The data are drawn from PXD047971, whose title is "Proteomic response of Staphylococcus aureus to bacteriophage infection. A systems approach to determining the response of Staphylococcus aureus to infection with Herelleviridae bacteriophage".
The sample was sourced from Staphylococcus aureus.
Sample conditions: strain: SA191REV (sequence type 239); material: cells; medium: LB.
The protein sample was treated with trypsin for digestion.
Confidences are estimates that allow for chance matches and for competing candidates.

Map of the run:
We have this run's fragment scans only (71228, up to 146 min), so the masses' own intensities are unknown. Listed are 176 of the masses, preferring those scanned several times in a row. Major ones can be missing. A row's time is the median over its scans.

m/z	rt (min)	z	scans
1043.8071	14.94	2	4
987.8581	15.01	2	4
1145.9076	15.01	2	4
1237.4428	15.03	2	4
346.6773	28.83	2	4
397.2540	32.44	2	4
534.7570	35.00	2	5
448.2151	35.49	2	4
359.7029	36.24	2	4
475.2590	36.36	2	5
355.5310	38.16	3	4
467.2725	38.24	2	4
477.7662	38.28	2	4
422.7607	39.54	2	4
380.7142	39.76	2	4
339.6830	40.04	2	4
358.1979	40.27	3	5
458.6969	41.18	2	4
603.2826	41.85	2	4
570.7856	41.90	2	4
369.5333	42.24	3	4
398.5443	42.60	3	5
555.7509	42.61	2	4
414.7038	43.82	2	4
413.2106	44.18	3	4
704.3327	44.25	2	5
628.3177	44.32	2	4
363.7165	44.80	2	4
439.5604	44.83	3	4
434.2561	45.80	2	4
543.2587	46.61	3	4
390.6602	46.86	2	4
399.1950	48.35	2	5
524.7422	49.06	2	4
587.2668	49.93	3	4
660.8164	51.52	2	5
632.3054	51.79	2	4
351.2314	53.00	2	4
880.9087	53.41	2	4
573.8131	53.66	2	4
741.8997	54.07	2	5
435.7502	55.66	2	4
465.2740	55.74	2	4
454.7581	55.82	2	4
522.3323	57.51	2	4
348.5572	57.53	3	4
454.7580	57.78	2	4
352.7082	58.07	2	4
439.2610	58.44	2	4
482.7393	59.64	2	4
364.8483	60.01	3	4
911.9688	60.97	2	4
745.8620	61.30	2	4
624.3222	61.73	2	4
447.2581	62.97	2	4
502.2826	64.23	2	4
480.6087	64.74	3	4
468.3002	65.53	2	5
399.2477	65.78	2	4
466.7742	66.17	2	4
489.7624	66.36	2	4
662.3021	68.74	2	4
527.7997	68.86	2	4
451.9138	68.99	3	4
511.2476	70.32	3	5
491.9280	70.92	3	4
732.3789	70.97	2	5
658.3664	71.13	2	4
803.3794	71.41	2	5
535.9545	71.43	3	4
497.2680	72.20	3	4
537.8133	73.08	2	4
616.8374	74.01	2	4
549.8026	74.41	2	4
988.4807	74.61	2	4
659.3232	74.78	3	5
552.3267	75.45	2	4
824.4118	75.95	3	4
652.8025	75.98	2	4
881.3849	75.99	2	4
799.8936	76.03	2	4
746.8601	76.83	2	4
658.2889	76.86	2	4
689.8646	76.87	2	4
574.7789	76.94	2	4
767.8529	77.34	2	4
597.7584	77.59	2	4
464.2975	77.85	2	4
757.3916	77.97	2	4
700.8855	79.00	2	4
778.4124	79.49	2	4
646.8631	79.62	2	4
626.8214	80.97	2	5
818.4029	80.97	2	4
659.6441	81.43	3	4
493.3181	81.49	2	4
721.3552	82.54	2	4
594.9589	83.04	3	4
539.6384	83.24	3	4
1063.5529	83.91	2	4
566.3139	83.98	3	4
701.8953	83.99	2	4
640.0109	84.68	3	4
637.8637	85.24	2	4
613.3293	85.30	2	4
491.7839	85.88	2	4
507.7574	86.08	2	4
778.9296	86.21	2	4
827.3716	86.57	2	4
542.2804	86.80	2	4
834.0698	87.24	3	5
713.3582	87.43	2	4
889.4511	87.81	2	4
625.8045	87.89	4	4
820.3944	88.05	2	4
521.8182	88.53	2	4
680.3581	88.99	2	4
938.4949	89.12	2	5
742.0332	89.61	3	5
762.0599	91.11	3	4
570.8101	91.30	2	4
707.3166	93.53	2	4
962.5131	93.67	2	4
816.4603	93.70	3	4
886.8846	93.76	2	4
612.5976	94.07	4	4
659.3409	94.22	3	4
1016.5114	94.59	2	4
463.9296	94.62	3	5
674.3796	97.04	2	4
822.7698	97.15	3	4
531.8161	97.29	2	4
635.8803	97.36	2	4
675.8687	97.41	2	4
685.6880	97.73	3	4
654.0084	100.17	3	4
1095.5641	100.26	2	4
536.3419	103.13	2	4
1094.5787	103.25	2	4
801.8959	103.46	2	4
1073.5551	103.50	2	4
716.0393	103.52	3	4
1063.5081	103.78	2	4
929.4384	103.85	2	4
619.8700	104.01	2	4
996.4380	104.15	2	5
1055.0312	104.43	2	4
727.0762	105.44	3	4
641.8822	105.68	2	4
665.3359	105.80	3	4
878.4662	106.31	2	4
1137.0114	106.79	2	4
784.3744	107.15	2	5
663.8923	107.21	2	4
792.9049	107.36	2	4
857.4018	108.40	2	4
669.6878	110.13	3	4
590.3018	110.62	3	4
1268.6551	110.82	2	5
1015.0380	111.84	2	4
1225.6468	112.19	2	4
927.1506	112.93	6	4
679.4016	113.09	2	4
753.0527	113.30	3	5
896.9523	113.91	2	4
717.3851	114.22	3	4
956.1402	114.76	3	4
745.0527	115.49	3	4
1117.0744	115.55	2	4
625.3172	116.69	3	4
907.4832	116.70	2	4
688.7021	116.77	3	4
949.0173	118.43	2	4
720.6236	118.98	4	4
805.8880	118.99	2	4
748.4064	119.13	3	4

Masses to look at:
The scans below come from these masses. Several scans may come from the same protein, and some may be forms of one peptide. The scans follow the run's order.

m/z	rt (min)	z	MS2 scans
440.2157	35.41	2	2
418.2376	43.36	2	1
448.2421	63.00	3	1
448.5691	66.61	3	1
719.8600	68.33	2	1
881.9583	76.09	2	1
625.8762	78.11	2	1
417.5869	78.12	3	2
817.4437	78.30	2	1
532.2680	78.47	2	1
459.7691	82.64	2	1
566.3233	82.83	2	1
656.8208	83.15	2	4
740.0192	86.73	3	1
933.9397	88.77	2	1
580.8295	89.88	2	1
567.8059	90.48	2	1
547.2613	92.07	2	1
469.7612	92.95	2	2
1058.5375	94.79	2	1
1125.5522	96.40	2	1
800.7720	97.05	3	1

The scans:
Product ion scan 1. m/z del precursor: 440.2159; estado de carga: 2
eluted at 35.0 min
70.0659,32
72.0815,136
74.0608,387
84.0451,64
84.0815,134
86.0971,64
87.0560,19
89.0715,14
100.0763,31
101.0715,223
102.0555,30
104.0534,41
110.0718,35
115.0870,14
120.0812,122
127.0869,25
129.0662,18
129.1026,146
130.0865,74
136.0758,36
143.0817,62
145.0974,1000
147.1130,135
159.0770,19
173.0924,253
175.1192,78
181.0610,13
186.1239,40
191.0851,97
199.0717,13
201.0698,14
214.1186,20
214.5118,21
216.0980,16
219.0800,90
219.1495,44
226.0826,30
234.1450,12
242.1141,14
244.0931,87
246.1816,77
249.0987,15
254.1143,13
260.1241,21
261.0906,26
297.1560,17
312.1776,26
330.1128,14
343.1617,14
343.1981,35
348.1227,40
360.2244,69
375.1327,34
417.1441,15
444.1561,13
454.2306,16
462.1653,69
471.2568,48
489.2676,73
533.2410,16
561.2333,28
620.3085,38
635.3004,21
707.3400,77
Suggested sequence: TASMENVK (99%)
Source protein: Demethylmenaquinone methyltransferase (menG, P67061)
What each peak is: 147.1130: y1 | 246.1816: y2 | 360.2244: y3 | 489.2676: y4 | 620.3085: y5 | 707.3400: y6 | 173.0924: b2 | 260.1241: b3 | 129.1026: y1-H2O | 130.0865: y1-NH3 | 343.1981: y3-NH3 | 471.2568: y4-H2O | 242.1141: b3-H2O | 74.0608: a1 | 145.0974: a2 | 159.0770: internal-AS | 186.1239: internal-NV-CO | 191.0851: internal-SM-CO | 201.0698: internal-SM-H2O | 214.1186: internal-NV | 216.0980: internal-EN-CO | 219.0800: internal-SM | 226.0826: internal-EN-H2O | 244.0931: internal-EN | 261.0906: internal-ME | 330.1128: internal-SME-H2O | 343.1617: internal-ENV | 348.1227: internal-SME | 375.1327: internal-MEN | 462.1653: internal-SMEN | 72.0815: immonium V | 84.0451: immonium E-H2O | 84.0815: immonium K-NH3 | 87.0560: immonium N | 102.0555: immonium E | 104.0534: immonium M

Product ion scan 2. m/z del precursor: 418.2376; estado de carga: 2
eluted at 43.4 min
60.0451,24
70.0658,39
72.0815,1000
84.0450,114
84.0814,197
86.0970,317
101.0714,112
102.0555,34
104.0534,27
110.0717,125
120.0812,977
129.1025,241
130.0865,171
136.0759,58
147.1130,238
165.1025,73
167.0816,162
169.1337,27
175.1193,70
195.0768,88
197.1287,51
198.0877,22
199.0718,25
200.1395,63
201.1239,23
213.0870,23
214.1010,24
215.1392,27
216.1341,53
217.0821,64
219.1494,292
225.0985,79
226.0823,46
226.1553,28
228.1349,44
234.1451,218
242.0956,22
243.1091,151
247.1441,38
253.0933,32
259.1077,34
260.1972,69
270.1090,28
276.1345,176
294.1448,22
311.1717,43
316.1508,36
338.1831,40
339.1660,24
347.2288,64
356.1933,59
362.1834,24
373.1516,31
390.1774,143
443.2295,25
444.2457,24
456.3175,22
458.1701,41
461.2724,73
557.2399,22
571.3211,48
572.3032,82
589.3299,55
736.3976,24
Suggested sequence: VFQNISK (99%)
Source protein: Demethylmenaquinone methyltransferase (menG, P67061)
What each peak is: 147.1130: y1 | 234.1451: y2 | 347.2288: y3 | 461.2724: y4 | 589.3299: y5 | 736.3976: y6 | 247.1441: b2 | 129.1025: y1-H2O | 130.0865: y1-NH3 | 216.1341: y2-H2O | 444.2457: y4-NH3 | 571.3211: y5-H2O | 572.3032: y5-NH3 | 219.1494: a2 | 200.1395: internal-NI-CO | 201.1239: internal-IS | 228.1349: internal-NI | 243.1091: internal-QN | 276.1345: internal-FQ | 356.1933: internal-QNI | 390.1774: internal-FQN | 60.0451: immonium S | 72.0815: immonium V | 84.0450: immonium Q-NH3 | 84.0814: immonium K-NH3 | 86.0970: immonium L/I | 101.0714: immonium Q | 120.0812: immonium F

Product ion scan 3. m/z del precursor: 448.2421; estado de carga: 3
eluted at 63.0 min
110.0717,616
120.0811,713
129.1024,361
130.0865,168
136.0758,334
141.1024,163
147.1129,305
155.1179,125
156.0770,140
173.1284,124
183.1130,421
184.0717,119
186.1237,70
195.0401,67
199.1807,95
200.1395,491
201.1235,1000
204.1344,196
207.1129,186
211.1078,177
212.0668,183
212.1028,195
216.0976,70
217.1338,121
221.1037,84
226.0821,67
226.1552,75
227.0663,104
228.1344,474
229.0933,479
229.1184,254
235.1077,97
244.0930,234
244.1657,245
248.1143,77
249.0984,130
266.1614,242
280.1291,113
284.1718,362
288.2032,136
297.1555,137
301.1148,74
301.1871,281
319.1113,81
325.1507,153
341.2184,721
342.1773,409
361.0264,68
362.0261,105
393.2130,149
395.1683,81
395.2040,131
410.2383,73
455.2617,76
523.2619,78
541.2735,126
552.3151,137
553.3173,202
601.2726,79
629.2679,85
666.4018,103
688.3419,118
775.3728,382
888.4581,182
Suggested sequence: LNNIISFEQHK (99%)
Source protein: Demethylmenaquinone methyltransferase (menG, P67061)
What each peak is: 147.1129: y1 | 284.1718: y2 | 541.2735: y4 | 688.3419: y5 | 775.3728: y6 | 888.4581: y7 | 228.1344: b2 | 342.1773: b3 | 455.2617: b4 | 129.1024: y1-H2O | 130.0865: y1-NH3 | 266.1614: y2-H2O | 395.2040: y3-NH3 | 523.2619: y4-H2O | 211.1078: b2-NH3 | 325.1507: b3-NH3 | 200.1395: a2 | 341.2184: internal-NII | 395.1683: internal-EQH | 110.0717: immonium H | 120.0811: immonium F

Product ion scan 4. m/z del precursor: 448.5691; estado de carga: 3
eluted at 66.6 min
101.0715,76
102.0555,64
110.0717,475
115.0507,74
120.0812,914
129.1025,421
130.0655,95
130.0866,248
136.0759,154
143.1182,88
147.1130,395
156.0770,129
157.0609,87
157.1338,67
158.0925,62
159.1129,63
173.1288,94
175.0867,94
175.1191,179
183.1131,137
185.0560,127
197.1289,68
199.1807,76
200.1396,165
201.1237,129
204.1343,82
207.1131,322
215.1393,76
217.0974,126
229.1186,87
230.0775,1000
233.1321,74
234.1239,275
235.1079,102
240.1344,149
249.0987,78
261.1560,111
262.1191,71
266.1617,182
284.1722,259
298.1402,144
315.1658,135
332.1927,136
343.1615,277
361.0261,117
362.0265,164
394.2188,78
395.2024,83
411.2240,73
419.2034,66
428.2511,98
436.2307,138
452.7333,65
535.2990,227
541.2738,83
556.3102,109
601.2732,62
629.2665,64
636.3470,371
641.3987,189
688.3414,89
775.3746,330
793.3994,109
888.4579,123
Relative to scan 3, this peptide measures about 0.98 Da heavier. The peaks in common include that scan's y1, y2, y4, y5, y6 and y7. Moved by the same mass: that scan's b2 to 229.1186, b3 to 343.1615.
Suggested sequence: LN(deam)NIISFEQHK (95%)
Source protein: Demethylmenaquinone methyltransferase (menG, P67061)
What each peak is: 147.1130: y1 | 284.1722: y2 | 541.2738: y4 | 688.3414: y5 | 775.3746: y6 | 888.4579: y7 | 229.1186: b2 | 343.1615: b3 | 129.1025: y1-H2O | 130.0866: y1-NH3 | 266.1617: y2-H2O | 394.2188: y3-H2O | 395.2024: y3-NH3 | 201.1237: a2 | 315.1658: a3 | 428.2511: internal-NIIS | 101.0715: immonium Q | 102.0555: immonium E | 110.0717: immonium H | 120.0812: immonium F

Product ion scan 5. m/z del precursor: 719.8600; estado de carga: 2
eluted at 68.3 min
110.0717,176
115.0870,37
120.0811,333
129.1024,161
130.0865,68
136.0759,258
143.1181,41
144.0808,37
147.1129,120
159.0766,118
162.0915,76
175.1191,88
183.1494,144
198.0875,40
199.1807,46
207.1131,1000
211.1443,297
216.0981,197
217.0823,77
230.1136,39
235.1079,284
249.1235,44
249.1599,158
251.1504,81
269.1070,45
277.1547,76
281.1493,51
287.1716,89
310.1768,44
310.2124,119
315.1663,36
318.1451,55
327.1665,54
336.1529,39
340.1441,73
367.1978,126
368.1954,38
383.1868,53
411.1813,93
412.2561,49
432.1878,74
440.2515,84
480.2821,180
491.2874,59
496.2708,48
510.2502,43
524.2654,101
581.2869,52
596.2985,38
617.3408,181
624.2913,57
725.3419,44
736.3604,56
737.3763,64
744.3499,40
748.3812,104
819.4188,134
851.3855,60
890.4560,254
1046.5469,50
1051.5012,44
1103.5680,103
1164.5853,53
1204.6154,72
Suggested sequence: SFTGGVAAMHLGYK (99%)
Source protein: Demethylmenaquinone methyltransferase (menG, P67061)
What each peak is: 147.1129: y1 | 310.1768: y2 | 367.1978: y3 | 480.2821: y4 | 617.3408: y5 | 748.3812: y6 | 819.4188: y7 | 890.4560: y8 | 1046.5469: y10 | 1103.5680: y11 | 1204.6154: y12 | 235.1079: b2 | 336.1529: b3 | 129.1024: y1-H2O | 130.0865: y1-NH3 | 318.1451: b3-H2O | 432.1878: b5-H2O | 207.1131: a2 | 159.0766: internal-TG | 198.0875: internal-TGG-H2O | 216.0981: internal-TGG | 249.1235: internal-FT | 251.1504: internal-HL | 269.1070: internal-MH | 315.1663: internal-TGGV | 340.1441: internal-AMH | 411.1813: internal-AAMH | 110.0717: immonium H | 120.0811: immonium F | 136.0759: immonium Y

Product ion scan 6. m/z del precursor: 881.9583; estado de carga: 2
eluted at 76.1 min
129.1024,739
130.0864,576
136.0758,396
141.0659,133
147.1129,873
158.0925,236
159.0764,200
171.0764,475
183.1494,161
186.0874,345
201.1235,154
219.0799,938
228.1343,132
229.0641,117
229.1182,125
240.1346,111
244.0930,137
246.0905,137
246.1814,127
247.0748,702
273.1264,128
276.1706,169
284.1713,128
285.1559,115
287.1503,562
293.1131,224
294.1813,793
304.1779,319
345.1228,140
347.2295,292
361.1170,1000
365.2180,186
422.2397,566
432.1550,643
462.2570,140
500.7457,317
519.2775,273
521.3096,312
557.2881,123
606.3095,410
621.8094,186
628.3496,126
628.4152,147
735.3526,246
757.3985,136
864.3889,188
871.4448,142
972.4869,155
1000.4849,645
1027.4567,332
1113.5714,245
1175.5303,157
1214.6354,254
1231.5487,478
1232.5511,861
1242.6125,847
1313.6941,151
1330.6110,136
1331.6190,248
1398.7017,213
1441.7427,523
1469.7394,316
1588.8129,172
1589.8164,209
Suggested sequence: FRPINENELEVGAFK (99%)
Source protein: Allophanate hydrolase subunit 1 (G0Y27_07475, A0A6G4Q2X2)
What each peak is: 147.1129: y1 | 294.1813: y2 | 365.2180: y3 | 422.2397: y4 | 521.3096: y5 | 304.1779: b2 | 757.3985: b6 | 871.4448: b7 | 1000.4849: b8 | 500.7457: b8^2+ | 1113.5714: b9 | 557.2881: b9^2+ | 1242.6125: b10 | 621.8094: b10^2+ | 1398.7017: b12 | 1469.7394: b13 | 129.1024: y1-H2O | 130.0864: y1-NH3 | 276.1706: y2-H2O | 1441.7427: y13-H2O | 287.1503: b2-NH3 | 972.4869: a8 | 228.1343: internal-VGA

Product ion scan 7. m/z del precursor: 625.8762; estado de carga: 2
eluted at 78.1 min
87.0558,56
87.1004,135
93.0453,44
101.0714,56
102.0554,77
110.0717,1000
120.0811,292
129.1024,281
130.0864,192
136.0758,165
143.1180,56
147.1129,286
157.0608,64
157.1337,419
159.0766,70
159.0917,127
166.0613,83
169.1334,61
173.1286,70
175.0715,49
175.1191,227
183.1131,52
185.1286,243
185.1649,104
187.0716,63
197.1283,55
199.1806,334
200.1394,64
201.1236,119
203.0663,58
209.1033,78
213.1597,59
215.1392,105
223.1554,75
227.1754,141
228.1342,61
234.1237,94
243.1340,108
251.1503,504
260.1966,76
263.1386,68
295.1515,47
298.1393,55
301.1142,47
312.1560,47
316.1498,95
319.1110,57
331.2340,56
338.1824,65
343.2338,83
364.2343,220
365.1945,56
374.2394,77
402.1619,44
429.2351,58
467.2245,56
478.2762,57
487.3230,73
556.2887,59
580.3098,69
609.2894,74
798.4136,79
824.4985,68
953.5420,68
Suggested sequence: ALIESIHLNIK (99%)
Source protein: Allophanate hydrolase subunit 1 (G0Y27_07475, A0A6G4Q2X2)
What each peak is: 147.1129: y1 | 260.1966: y2 | 374.2394: y3 | 487.3230: y4 | 824.4985: y7 | 953.5420: y8 | 185.1286: b2 | 129.1024: y1-H2O | 130.0864: y1-NH3 | 157.1337: a2 | 338.1824: internal-SIH | 364.2343: internal-IHL | 365.1945: internal-HLN | 467.2245: internal-ESIH | 478.2762: internal-IHLN | 87.0558: immonium N | 102.0554: immonium E | 110.0717: immonium H

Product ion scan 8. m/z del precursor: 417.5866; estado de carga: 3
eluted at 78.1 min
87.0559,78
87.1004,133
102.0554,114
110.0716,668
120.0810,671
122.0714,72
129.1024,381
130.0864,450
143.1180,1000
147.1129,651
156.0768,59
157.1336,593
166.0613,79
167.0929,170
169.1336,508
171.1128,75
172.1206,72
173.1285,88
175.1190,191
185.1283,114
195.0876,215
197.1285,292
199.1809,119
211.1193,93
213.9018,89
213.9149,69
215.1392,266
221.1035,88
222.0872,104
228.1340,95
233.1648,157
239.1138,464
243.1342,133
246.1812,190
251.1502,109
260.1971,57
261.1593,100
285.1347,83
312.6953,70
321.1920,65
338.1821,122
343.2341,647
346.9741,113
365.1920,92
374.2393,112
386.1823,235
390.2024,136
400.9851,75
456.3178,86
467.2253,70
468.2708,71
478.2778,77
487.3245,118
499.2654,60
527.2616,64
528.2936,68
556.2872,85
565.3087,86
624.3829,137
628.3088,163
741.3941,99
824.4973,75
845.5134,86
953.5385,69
Same neutral mass as scan 7, at another charge and at about the same time. Shared peaks include that scan's b2, y1, y2, y3, y4, y7 and y8.
Suggested sequence: ALIESIHLNIK (99%)
Source protein: Allophanate hydrolase subunit 1 (G0Y27_07475, A0A6G4Q2X2)
What each peak is: 147.1129: y1 | 260.1971: y2 | 374.2393: y3 | 487.3245: y4 | 624.3829: y5 | 312.6953: y5^2+ | 824.4973: y7 | 953.5385: y8 | 185.1283: b2 | 129.1024: y1-H2O | 130.0864: y1-NH3 | 468.2708: y8-H2O^2+ | 157.1336: a2 | 338.1821: internal-SIH | 365.1920: internal-HLN | 467.2253: internal-ESIH | 478.2778: internal-IHLN | 87.0559: immonium N | 102.0554: immonium E | 110.0716: immonium H

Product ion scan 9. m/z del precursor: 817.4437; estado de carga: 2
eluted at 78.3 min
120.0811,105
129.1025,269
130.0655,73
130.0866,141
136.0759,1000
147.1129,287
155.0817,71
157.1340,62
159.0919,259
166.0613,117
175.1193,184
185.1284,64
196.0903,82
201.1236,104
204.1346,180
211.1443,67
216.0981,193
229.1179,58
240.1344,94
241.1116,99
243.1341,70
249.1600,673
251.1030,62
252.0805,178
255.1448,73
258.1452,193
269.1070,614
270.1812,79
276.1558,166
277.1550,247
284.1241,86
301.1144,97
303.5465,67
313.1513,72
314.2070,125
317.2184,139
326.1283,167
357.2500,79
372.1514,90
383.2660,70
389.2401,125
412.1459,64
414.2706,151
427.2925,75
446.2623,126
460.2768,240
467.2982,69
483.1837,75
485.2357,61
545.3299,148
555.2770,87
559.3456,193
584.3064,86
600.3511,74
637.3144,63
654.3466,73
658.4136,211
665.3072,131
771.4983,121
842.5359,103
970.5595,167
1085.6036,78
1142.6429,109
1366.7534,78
Suggested sequence: IYSQGDQAIVVAIEK (99%)
Source protein: Allophanate hydrolase subunit 1 (G0Y27_07475, A0A6G4Q2X2)
What each peak is: 147.1129: y1 | 276.1558: y2 | 389.2401: y3 | 460.2768: y4 | 559.3456: y5 | 658.4136: y6 | 771.4983: y7 | 842.5359: y8 | 1142.6429: y11 | 277.1550: b2 | 129.1025: y1-H2O | 130.0866: y1-NH3 | 258.1452: y2-H2O | 249.1600: a2 | 157.1340: internal-AI-CO | 185.1284: internal-AI | 216.0981: internal-SQ | 243.1341: internal-IE | 251.1030: internal-YS | 270.1812: internal-VVA | 301.1144: internal-QGD | 372.1514: internal-GDQA | 383.2660: internal-AIVV | 136.0759: immonium Y

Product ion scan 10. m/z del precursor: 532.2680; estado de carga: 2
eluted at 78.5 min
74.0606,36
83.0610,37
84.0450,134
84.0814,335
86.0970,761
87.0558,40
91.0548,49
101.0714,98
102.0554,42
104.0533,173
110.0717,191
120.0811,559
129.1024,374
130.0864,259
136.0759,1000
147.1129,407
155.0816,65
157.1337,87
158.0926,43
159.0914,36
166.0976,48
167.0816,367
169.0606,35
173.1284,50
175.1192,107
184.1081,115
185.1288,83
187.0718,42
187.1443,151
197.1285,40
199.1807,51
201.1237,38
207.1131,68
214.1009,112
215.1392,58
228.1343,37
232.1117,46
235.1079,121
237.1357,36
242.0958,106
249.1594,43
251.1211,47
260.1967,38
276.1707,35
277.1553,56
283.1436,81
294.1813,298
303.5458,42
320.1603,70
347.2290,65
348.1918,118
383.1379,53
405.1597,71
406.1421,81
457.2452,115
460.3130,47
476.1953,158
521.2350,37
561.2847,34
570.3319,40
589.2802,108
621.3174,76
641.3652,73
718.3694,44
Suggested sequence: QMYALYFK (99%)
Source protein: Demethylmenaquinone methyltransferase (menG, P67061)
What each peak is: 147.1129: y1 | 294.1813: y2 | 457.2452: y3 | 570.3319: y4 | 641.3652: y5 | 129.1024: y1-H2O | 130.0864: y1-NH3 | 276.1707: y2-H2O | 277.1553: y2-NH3 | 242.0958: b2-H2O | 405.1597: b3-H2O | 406.1421: b3-NH3 | 476.1953: b4-H2O | 589.2802: b5-H2O | 101.0714: a1 | 232.1117: a2 | 157.1337: internal-AL-CO | 185.1288: internal-AL | 207.1131: internal-YA-CO | 235.1079: internal-YA | 348.1918: internal-YAL | 84.0450: immonium Q-NH3 | 84.0814: immonium K-NH3 | 86.0970: immonium L/I | 104.0533: immonium M | 120.0811: immonium F | 136.0759: immonium Y

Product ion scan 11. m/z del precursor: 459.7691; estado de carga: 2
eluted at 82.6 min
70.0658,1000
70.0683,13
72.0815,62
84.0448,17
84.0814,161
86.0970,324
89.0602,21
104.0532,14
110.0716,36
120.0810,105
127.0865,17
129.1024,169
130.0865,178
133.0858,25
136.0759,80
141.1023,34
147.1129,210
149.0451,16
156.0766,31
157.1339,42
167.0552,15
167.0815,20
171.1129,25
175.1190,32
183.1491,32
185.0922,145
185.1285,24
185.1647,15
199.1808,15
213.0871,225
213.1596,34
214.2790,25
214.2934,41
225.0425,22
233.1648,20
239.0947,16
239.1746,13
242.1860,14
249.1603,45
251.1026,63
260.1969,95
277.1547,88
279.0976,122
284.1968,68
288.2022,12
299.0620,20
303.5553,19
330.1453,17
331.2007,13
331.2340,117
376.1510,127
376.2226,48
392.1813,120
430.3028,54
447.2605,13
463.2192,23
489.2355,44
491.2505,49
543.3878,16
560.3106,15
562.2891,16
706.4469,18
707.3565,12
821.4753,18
Suggested sequence: PDYLVALK (99%)
Source protein: Demethylmenaquinone methyltransferase (menG, P67061)
What each peak is: 147.1129: y1 | 260.1969: y2 | 331.2340: y3 | 430.3028: y4 | 543.3878: y5 | 706.4469: y6 | 821.4753: y7 | 213.0871: b2 | 376.1510: b3 | 489.2355: b4 | 129.1024: y1-H2O | 130.0865: y1-NH3 | 242.1860: y2-H2O | 185.0922: a2 | 157.1339: internal-AL-CO | 171.1129: internal-VA | 185.1285: internal-AL | 185.1647: internal-LV-CO | 213.1596: internal-LV | 249.1603: internal-YL-CO | 251.1026: internal-DY-CO | 277.1547: internal-YL | 279.0976: internal-DY | 284.1968: internal-LVA | 376.2226: internal-YLV | 392.1813: internal-DYL | 447.2605: internal-YLVA | 491.2505: internal-DYLV | 70.0658: immonium P | 72.0815: immonium V | 84.0814: immonium K-NH3 | 86.0970: immonium L/I | 136.0759: immonium Y

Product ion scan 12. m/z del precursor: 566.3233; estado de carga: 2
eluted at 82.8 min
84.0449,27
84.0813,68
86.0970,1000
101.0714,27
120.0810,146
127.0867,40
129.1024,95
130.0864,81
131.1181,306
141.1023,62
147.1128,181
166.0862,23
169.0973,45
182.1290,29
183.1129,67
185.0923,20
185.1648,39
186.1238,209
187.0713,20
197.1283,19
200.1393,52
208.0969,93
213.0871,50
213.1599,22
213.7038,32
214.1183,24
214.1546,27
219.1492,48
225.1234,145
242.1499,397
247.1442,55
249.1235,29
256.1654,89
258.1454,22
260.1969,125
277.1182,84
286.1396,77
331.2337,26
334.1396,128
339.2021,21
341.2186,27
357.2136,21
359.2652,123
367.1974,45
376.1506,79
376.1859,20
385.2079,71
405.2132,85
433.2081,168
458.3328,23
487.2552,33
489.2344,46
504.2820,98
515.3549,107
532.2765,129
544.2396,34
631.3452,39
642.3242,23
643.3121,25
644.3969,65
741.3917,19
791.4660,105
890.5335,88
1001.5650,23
Against scan 11, this peptide measures about 213.11 Da heavier. Recurring here: scan 11's y1, y2 and y3.
Suggested sequence: NVPDYLVALK (90%)
Source protein: Demethylmenaquinone methyltransferase (menG, P67061)
What each peak is: 147.1128: y1 | 260.1969: y2 | 331.2337: y3 | 214.1183: b2 | 129.1024: y1-H2O | 130.0864: y1-NH3 | 186.1238: a2 | 376.1506: internal-PDY | 489.2344: internal-PDYL | 84.0813: immonium K-NH3 | 86.0970: immonium L/I
Apparently also in the isolation window: IQVFEGVVIK/2 at m/z 566.34, with 242.1499: b2 | 341.2186: b3 | 359.2652: y3 | 458.3328: y4 | 515.3549: y5 | 644.3969: y6 | 791.4660: y7 | 890.5335: y8

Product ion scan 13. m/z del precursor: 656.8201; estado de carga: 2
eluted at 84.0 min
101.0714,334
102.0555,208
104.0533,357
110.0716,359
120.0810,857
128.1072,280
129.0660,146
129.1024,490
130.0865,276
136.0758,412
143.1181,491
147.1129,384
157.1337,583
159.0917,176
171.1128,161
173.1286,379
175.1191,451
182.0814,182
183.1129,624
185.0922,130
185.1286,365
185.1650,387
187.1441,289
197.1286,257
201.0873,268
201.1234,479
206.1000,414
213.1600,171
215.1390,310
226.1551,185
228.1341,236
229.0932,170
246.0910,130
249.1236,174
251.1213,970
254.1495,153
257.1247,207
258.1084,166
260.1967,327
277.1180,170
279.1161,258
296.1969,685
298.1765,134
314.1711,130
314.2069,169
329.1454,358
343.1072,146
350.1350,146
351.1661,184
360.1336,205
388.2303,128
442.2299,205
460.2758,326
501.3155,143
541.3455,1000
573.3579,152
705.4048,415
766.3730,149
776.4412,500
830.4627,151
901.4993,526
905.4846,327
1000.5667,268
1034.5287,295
Suggested sequence: MFEEAGFINVR (99%)
Source protein: Demethylmenaquinone methyltransferase (menG, P67061)
What each peak is: 175.1191: y1 | 388.2303: y3 | 501.3155: y4 | 705.4048: y6 | 776.4412: y7 | 905.4846: y8 | 1034.5287: y9 | 279.1161: b2 | 251.1213: a2 | 258.1084: internal-EAG | 102.0555: immonium E | 104.0533: immonium M | 120.0810: immonium F
Apparently also in the isolation window: VTLVAEQIAELK/2 at m/z 657.39, with 147.1129: y1 | 201.1234: b2 | 260.1967: y2 | 314.2069: b3 | 460.2758: y4 | 573.3579: y5 | 830.4627: y7 | 901.4993: y8 | 1000.5667: y9

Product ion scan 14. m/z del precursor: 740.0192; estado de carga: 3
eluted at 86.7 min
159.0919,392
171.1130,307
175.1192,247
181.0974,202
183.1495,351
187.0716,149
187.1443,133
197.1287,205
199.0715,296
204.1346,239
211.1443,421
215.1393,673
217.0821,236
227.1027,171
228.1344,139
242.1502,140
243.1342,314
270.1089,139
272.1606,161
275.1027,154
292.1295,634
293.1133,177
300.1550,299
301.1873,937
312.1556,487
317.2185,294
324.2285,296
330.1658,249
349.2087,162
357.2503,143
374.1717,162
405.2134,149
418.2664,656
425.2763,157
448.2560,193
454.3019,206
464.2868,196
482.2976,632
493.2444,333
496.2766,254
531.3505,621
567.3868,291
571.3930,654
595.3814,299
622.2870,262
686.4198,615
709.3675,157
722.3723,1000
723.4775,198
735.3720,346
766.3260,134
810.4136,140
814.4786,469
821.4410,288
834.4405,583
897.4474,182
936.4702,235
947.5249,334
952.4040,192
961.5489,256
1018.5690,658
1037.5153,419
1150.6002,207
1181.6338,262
Suggested sequence: SKEEYEWLQQSTFNFPGK (90%)
Source protein: Demethylmenaquinone methyltransferase (menG, P67061)
What each peak is: 204.1346: y2 | 301.1873: y3 | 448.2560: y4 | 709.3675: y6 | 810.4136: y7 | 897.4474: y8 | 766.3260: b6 | 952.4040: b7 | 159.0919: immonium W
Apparently also in the isolation window: EIYQIVLESQMK/2 at m/z 740.89, with 243.1342: b2 | 493.2444: y4 | 622.2870: y5 | 735.3720: y6 | 834.4405: y7 | 947.5249: y8

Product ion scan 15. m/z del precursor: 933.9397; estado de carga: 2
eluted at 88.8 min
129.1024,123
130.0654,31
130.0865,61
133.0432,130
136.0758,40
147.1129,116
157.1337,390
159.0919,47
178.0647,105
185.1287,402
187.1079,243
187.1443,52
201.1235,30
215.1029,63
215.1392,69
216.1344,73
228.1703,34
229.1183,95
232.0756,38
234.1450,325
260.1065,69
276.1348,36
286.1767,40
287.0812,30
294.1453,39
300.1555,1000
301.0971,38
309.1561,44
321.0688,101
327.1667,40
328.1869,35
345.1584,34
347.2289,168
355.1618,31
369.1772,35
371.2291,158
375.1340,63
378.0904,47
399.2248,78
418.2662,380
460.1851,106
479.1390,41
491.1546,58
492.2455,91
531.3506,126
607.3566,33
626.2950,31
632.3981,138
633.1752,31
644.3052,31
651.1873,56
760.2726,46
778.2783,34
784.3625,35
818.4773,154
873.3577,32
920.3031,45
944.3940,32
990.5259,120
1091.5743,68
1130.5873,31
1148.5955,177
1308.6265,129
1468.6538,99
Suggested sequence: ALDVC(cam)C(cam)GTGDWTIALSK (99%)
Source protein: Demethylmenaquinone methyltransferase (menG, P67061)
What each peak is: 147.1129: y1 | 234.1450: y2 | 347.2289: y3 | 418.2662: y4 | 531.3506: y5 | 632.3981: y6 | 818.4773: y7 | 990.5259: y9 | 1091.5743: y10 | 1148.5955: y11 | 1308.6265: y12 | 1468.6538: y13 | 784.3625: y14^2+ | 185.1287: b2 | 300.1555: b3 | 399.2248: b4 | 129.1024: y1-H2O | 130.0865: y1-NH3 | 216.1344: y2-H2O | 1130.5873: y11-H2O | 157.1337: a2 | 371.2291: a4 | 187.1079: internal-DV-CO | 187.1443: internal-TI-CO | 201.1235: internal-LS | 215.1029: internal-DV | 215.1392: internal-TI | 229.1183: internal-LD | 260.1065: internal-VC(cam) | 286.1767: internal-TIA | 321.0688: internal-C(cam)C(cam) | 328.1869: internal-LDV | 375.1340: internal-DVC(cam) | 378.0904: internal-C(cam)C(cam)G | 460.1851: internal-TGDW | 479.1390: internal-C(cam)C(cam)GT | 133.0432: immonium C(cam) | 159.0919: immonium W

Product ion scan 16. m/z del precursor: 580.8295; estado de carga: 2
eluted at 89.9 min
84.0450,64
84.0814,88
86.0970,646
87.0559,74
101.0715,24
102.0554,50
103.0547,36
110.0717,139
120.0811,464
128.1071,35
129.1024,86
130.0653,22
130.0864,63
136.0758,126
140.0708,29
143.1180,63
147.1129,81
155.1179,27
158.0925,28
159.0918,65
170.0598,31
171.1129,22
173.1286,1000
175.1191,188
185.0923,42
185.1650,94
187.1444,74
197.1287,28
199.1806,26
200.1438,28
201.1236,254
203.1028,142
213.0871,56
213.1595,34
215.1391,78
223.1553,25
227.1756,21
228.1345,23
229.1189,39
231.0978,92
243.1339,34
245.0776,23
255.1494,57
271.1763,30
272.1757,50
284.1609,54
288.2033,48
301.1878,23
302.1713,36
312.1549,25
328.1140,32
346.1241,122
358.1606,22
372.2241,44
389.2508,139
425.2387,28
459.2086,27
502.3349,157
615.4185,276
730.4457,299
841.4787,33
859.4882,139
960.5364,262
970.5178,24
Suggested sequence: SLTEDLLTLR (99%)
Source protein: Allophanate hydrolase subunit 1 (G0Y27_07475, A0A6G4Q2X2)
What each peak is: 175.1191: y1 | 288.2033: y2 | 389.2508: y3 | 502.3349: y4 | 615.4185: y5 | 730.4457: y6 | 859.4882: y7 | 960.5364: y8 | 201.1236: b2 | 302.1713: b3 | 158.0925: y1-NH3 | 271.1763: y2-NH3 | 372.2241: y3-NH3 | 841.4787: y7-H2O | 284.1609: b3-H2O | 173.1286: a2 | 187.1444: internal-LT-CO | 197.1287: internal-LT-H2O | 199.1806: internal-LL-CO | 203.1028: internal-TE-CO | 213.0871: internal-TE-H2O | 215.1391: internal-LT | 227.1756: internal-LL | 229.1189: internal-DL | 231.0978: internal-TE | 245.0776: internal-ED | 328.1140: internal-TED-H2O | 346.1241: internal-TED | 358.1606: internal-EDL | 459.2086: internal-LTED | 84.0450: immonium E-H2O | 86.0970: immonium L/I | 102.0554: immonium E

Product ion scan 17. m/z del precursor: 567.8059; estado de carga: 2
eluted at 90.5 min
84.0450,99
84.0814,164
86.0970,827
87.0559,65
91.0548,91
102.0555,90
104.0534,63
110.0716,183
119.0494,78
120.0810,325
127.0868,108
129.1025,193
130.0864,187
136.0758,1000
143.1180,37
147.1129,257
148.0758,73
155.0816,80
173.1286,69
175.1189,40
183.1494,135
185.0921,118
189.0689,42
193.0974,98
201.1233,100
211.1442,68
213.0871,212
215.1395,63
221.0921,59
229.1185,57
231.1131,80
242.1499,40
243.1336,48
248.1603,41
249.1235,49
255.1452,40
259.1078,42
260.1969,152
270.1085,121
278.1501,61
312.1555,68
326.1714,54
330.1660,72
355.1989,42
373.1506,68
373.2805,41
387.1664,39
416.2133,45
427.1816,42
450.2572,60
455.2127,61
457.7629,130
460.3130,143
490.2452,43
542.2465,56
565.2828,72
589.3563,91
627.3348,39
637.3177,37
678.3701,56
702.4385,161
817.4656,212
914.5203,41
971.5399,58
Suggested sequence: YGPDLESLLK (50%) / YGPDIESLLK (50%)
Mass alone cannot separate the I and L versions.
Source protein: Allophanate hydrolase subunit 1 (G0Y27_07475, A0A6G4Q2X2)
What each peak is (top candidate): 147.1129: y1 | 260.1969: y2 | 373.2805: y3 | 460.3130: y4 | 589.3563: y5 | 702.4385: y6 | 817.4656: y7 | 914.5203: y8 | 457.7629: y8^2+ | 971.5399: y9 | 221.0921: b2 | 129.1025: y1-H2O | 130.0864: y1-NH3 | 193.0974: a2 | 127.0868: internal-GP-CO | 155.0816: internal-GP | 173.1286: internal-SL-CO | 185.0921: internal-PD-CO | 201.1233: internal-SL | 213.0871: internal-PD | 215.1395: internal-LE-CO | 229.1185: internal-DL | 243.1336: internal-LE | 270.1085: internal-GPD | 312.1555: internal-LES-H2O | 326.1714: internal-PDL | 330.1660: internal-LES | 455.2127: internal-PDLE | 542.2465: internal-PDLES | 84.0450: immonium E-H2O | 84.0814: immonium K-NH3 | 86.0970: immonium L/I | 102.0555: immonium E | 136.0758: immonium Y

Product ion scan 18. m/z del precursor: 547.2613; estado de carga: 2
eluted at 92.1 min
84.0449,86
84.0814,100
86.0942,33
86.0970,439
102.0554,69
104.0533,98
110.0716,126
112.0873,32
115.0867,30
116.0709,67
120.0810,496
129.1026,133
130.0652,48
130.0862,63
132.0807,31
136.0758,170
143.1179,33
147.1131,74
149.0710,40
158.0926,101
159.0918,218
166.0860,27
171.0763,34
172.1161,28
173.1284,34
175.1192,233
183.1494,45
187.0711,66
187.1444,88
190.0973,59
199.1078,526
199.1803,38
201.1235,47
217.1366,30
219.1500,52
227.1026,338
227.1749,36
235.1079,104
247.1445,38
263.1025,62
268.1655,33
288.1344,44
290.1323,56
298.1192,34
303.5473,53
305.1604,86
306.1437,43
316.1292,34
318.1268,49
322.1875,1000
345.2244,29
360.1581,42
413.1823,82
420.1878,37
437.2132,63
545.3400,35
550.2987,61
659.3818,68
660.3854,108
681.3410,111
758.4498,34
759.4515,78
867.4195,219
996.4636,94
Suggested sequence: unknown

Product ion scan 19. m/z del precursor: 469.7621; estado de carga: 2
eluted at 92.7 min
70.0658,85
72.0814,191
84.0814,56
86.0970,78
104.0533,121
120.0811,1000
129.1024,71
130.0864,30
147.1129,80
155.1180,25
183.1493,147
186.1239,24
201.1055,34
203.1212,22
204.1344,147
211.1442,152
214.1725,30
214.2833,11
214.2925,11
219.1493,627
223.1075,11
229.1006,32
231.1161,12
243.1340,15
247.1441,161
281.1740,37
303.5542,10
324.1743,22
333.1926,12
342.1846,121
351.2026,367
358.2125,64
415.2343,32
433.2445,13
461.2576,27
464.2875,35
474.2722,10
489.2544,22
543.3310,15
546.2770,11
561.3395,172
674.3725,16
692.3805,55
Suggested sequence: FVMPIFGK (99%)
Source protein: Demethylmenaquinone methyltransferase (menG, P67061)
What each peak is: 147.1129: y1 | 204.1344: y2 | 351.2026: y3 | 464.2875: y4 | 561.3395: y5 | 281.1740: y5^2+ | 692.3805: y6 | 247.1441: b2 | 129.1024: y1-H2O | 130.0864: y1-NH3 | 186.1239: y2-H2O | 333.1926: y3-H2O | 219.1493: a2 | 183.1493: internal-PI-CO | 201.1055: internal-MP-CO | 203.1212: internal-VM-CO | 211.1442: internal-PI | 229.1006: internal-MP | 231.1161: internal-VM | 342.1846: internal-MPI | 358.2125: internal-PIF | 415.2343: internal-PIFG | 489.2544: internal-MPIF | 70.0658: immonium P | 72.0814: immonium V | 84.0814: immonium K-NH3 | 86.0970: immonium L/I | 104.0533: immonium M | 120.0811: immonium F

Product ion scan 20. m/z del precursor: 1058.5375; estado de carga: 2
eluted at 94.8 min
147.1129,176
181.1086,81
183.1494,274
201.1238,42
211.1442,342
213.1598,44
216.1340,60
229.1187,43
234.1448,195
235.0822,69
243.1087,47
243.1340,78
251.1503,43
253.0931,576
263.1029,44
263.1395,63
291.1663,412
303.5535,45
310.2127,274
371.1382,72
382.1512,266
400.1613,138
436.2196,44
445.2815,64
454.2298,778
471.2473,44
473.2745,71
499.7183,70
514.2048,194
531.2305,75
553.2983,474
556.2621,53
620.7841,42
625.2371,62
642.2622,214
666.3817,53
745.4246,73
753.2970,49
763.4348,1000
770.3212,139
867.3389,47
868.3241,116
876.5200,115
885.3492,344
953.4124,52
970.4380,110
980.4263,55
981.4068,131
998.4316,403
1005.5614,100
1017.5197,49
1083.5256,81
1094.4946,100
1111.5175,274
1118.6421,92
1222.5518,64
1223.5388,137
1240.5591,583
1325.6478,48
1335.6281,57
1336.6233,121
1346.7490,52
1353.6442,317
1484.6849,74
Suggested sequence: HDFNQQDLIEIPIVYGSK (99%)
Source protein: Allophanate hydrolase subunit 1 (G0Y27_07475, A0A6G4Q2X2)
What each peak is: 147.1129: y1 | 234.1448: y2 | 291.1663: y3 | 454.2298: y4 | 553.2983: y5 | 666.3817: y6 | 763.4348: y7 | 876.5200: y8 | 1005.5614: y9 | 1118.6421: y10 | 1346.7490: y12 | 253.0931: b2 | 400.1613: b3 | 514.2048: b4 | 642.2622: b5 | 770.3212: b6 | 885.3492: b7 | 998.4316: b8 | 1111.5175: b9 | 556.2621: b9^2+ | 1240.5591: b10 | 620.7841: b10^2+ | 1353.6442: b11 | 216.1340: y2-H2O | 436.2196: y4-H2O | 745.4246: y7-H2O | 235.0822: b2-H2O | 382.1512: b3-H2O | 625.2371: b5-NH3 | 753.2970: b6-NH3 | 867.3389: b7-H2O | 868.3241: b7-NH3 | 980.4263: b8-H2O | 981.4068: b8-NH3 | 1094.4946: b9-NH3 | 1222.5518: b10-H2O | 1223.5388: b10-NH3 | 1335.6281: b11-H2O | 1336.6233: b11-NH3 | 970.4380: a8 | 1083.5256: a9 | 1325.6478: a11 | 183.1494: internal-IP-CO | 201.1238: internal-DL-CO | 211.1442: internal-IP | 213.1598: internal-IV | 229.1187: internal-DL | 243.1087: internal-NQ | 243.1340: internal-IE | 263.1029: internal-DF | 263.1395: internal-VY | 310.2127: internal-PIV | 471.2473: internal-DLIE | 473.2745: internal-PIVY

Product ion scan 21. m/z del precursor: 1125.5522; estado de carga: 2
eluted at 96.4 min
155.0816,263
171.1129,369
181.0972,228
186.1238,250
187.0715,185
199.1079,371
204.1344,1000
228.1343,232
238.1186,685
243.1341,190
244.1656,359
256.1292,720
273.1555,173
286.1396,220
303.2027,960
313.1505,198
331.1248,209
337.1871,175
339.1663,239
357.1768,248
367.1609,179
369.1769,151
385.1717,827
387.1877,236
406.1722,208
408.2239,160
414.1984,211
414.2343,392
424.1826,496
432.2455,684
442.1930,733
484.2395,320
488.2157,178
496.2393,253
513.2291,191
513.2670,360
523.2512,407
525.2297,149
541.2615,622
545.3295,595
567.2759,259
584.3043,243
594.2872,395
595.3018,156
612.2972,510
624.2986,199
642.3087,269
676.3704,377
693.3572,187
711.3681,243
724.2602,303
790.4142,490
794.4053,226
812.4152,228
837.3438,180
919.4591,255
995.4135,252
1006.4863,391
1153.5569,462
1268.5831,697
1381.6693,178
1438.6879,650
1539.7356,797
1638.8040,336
Suggested sequence: AVGPTGEVTGIDFSENMLEVGK (99%)
Source protein: Demethylmenaquinone methyltransferase (menG, P67061)
What each peak is: 204.1344: y2 | 303.2027: y3 | 432.2455: y4 | 545.3295: y5 | 676.3704: y6 | 790.4142: y7 | 919.4591: y8 | 1006.4863: y9 | 1153.5569: y10 | 1268.5831: y11 | 1381.6693: y12 | 1438.6879: y13 | 1539.7356: y14 | 1638.8040: y15 | 171.1129: b2 | 228.1343: b3 | 612.2972: b7 | 711.3681: b8 | 812.4152: b9 | 186.1238: y2-H2O | 414.2343: y4-H2O | 408.2239: b5-H2O | 594.2872: b7-H2O | 693.3572: b8-H2O | 794.4053: b9-H2O | 584.3043: a7 | 155.0816: internal-GP | 181.0972: internal-PT-H2O | 187.0715: internal-GE | 199.1079: internal-PT | 238.1186: internal-GPT-H2O | 243.1341: internal-LE | 256.1292: internal-GPT | 286.1396: internal-GEV | 313.1505: internal-GPTG | 331.1248: internal-SEN | 385.1717: internal-PTGE | 387.1877: internal-TGEV | 484.2395: internal-PTGEV | 488.2157: internal-ENML

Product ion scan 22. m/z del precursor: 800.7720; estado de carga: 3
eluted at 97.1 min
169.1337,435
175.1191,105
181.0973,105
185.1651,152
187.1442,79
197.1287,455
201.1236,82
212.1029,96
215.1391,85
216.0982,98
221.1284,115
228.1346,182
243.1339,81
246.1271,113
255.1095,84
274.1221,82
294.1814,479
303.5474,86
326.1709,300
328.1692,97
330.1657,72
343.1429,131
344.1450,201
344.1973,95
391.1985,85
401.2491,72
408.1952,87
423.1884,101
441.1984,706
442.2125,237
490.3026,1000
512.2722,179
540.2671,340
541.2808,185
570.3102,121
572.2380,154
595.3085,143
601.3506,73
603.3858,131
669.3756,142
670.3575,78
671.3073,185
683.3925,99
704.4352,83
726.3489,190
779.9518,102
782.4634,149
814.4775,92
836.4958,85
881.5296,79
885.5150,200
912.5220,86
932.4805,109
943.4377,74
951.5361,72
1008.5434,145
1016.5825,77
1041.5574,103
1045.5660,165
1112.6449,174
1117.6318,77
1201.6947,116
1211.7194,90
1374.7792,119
Suggested sequence: VLKPGGMVVC(cam)LETSQPTLPVFK (99%)
Source protein: Demethylmenaquinone methyltransferase (menG, P67061)
What each peak is: 294.1814: y2 | 197.1287: y3^2+ | 490.3026: y4 | 603.3858: y5 | 704.4352: y6 | 401.2491: y7^2+ | 1016.5825: y9 | 1117.6318: y10 | 683.3925: b7 | 782.4634: b8 | 881.5296: b9 | 1041.5574: b10 | 912.5220: y8-NH3 | 512.2722: b10-H2O^2+ | 1045.5660: b20-NH3^2+ | 185.1651: a2 | 212.1029: internal-PGG | 343.1429: internal-PGGM | 344.1973: internal-PVF | 442.2125: internal-PGGMV | 541.2808: internal-PGGMVV

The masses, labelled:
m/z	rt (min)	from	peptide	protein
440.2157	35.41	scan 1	TASMENVK	menG
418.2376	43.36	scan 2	VFQNISK	menG
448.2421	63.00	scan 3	LNNIISFEQHK	menG
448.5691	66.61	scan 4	LN(deam)NIISFEQHK	menG
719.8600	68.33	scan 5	SFTGGVAAMHLGYK	menG
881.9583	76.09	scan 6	FRPINENELEVGAFK	Allophanate hydrolase subunit 1 (A0A6G4Q2X2)
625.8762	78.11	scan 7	ALIESIHLNIK	Allophanate hydrolase subunit 1 (A0A6G4Q2X2)
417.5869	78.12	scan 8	ALIESIHLNIK	Allophanate hydrolase subunit 1 (A0A6G4Q2X2)
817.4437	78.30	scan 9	IYSQGDQAIVVAIEK	Allophanate hydrolase subunit 1 (A0A6G4Q2X2)
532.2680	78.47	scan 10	QMYALYFK	menG
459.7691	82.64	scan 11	PDYLVALK	menG
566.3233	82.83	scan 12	NVPDYLVALK	menG
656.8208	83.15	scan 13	MFEEAGFINVR	menG
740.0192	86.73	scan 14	SKEEYEWLQQSTFNFPGK	menG
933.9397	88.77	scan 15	ALDVC(cam)C(cam)GTGDWTIALSK	menG
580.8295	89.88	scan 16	SLTEDLLTLR	Allophanate hydrolase subunit 1 (A0A6G4Q2X2)
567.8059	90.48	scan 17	YGPDLESLLK (I or L uncertain)	Allophanate hydrolase subunit 1 (A0A6G4Q2X2)
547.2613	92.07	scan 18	no label	-
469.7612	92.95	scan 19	FVMPIFGK	menG
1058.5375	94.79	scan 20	HDFNQQDLIEIPIVYGSK	Allophanate hydrolase subunit 1 (A0A6G4Q2X2)
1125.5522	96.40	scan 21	AVGPTGEVTGIDFSENMLEVGK	menG
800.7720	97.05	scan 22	VLKPGGMVVC(cam)LETSQPTLPVFK	menG

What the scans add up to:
- Scans 1, 2, 3, 4, 5, 10, 11, 12, 13, 14, 15, 19, 21 and 22: 13 peptides of Demethylmenaquinone methyltransferase (menG, P67061). These scans cover residues 14-20, 25-35, 53-91, 94-101, 128-137, 142-179, 184-201, 207-217 and 220-233 of its 241 residues.
- Scans 6, 7, 8, 9, 16, 17 and 20: 6 peptides of Allophanate hydrolase subunit 1 (G0Y27_07475, A0A6G4Q2X2). These scans cover residues 3-17, 22-31, 76-114 and 217-231 of its 236 residues.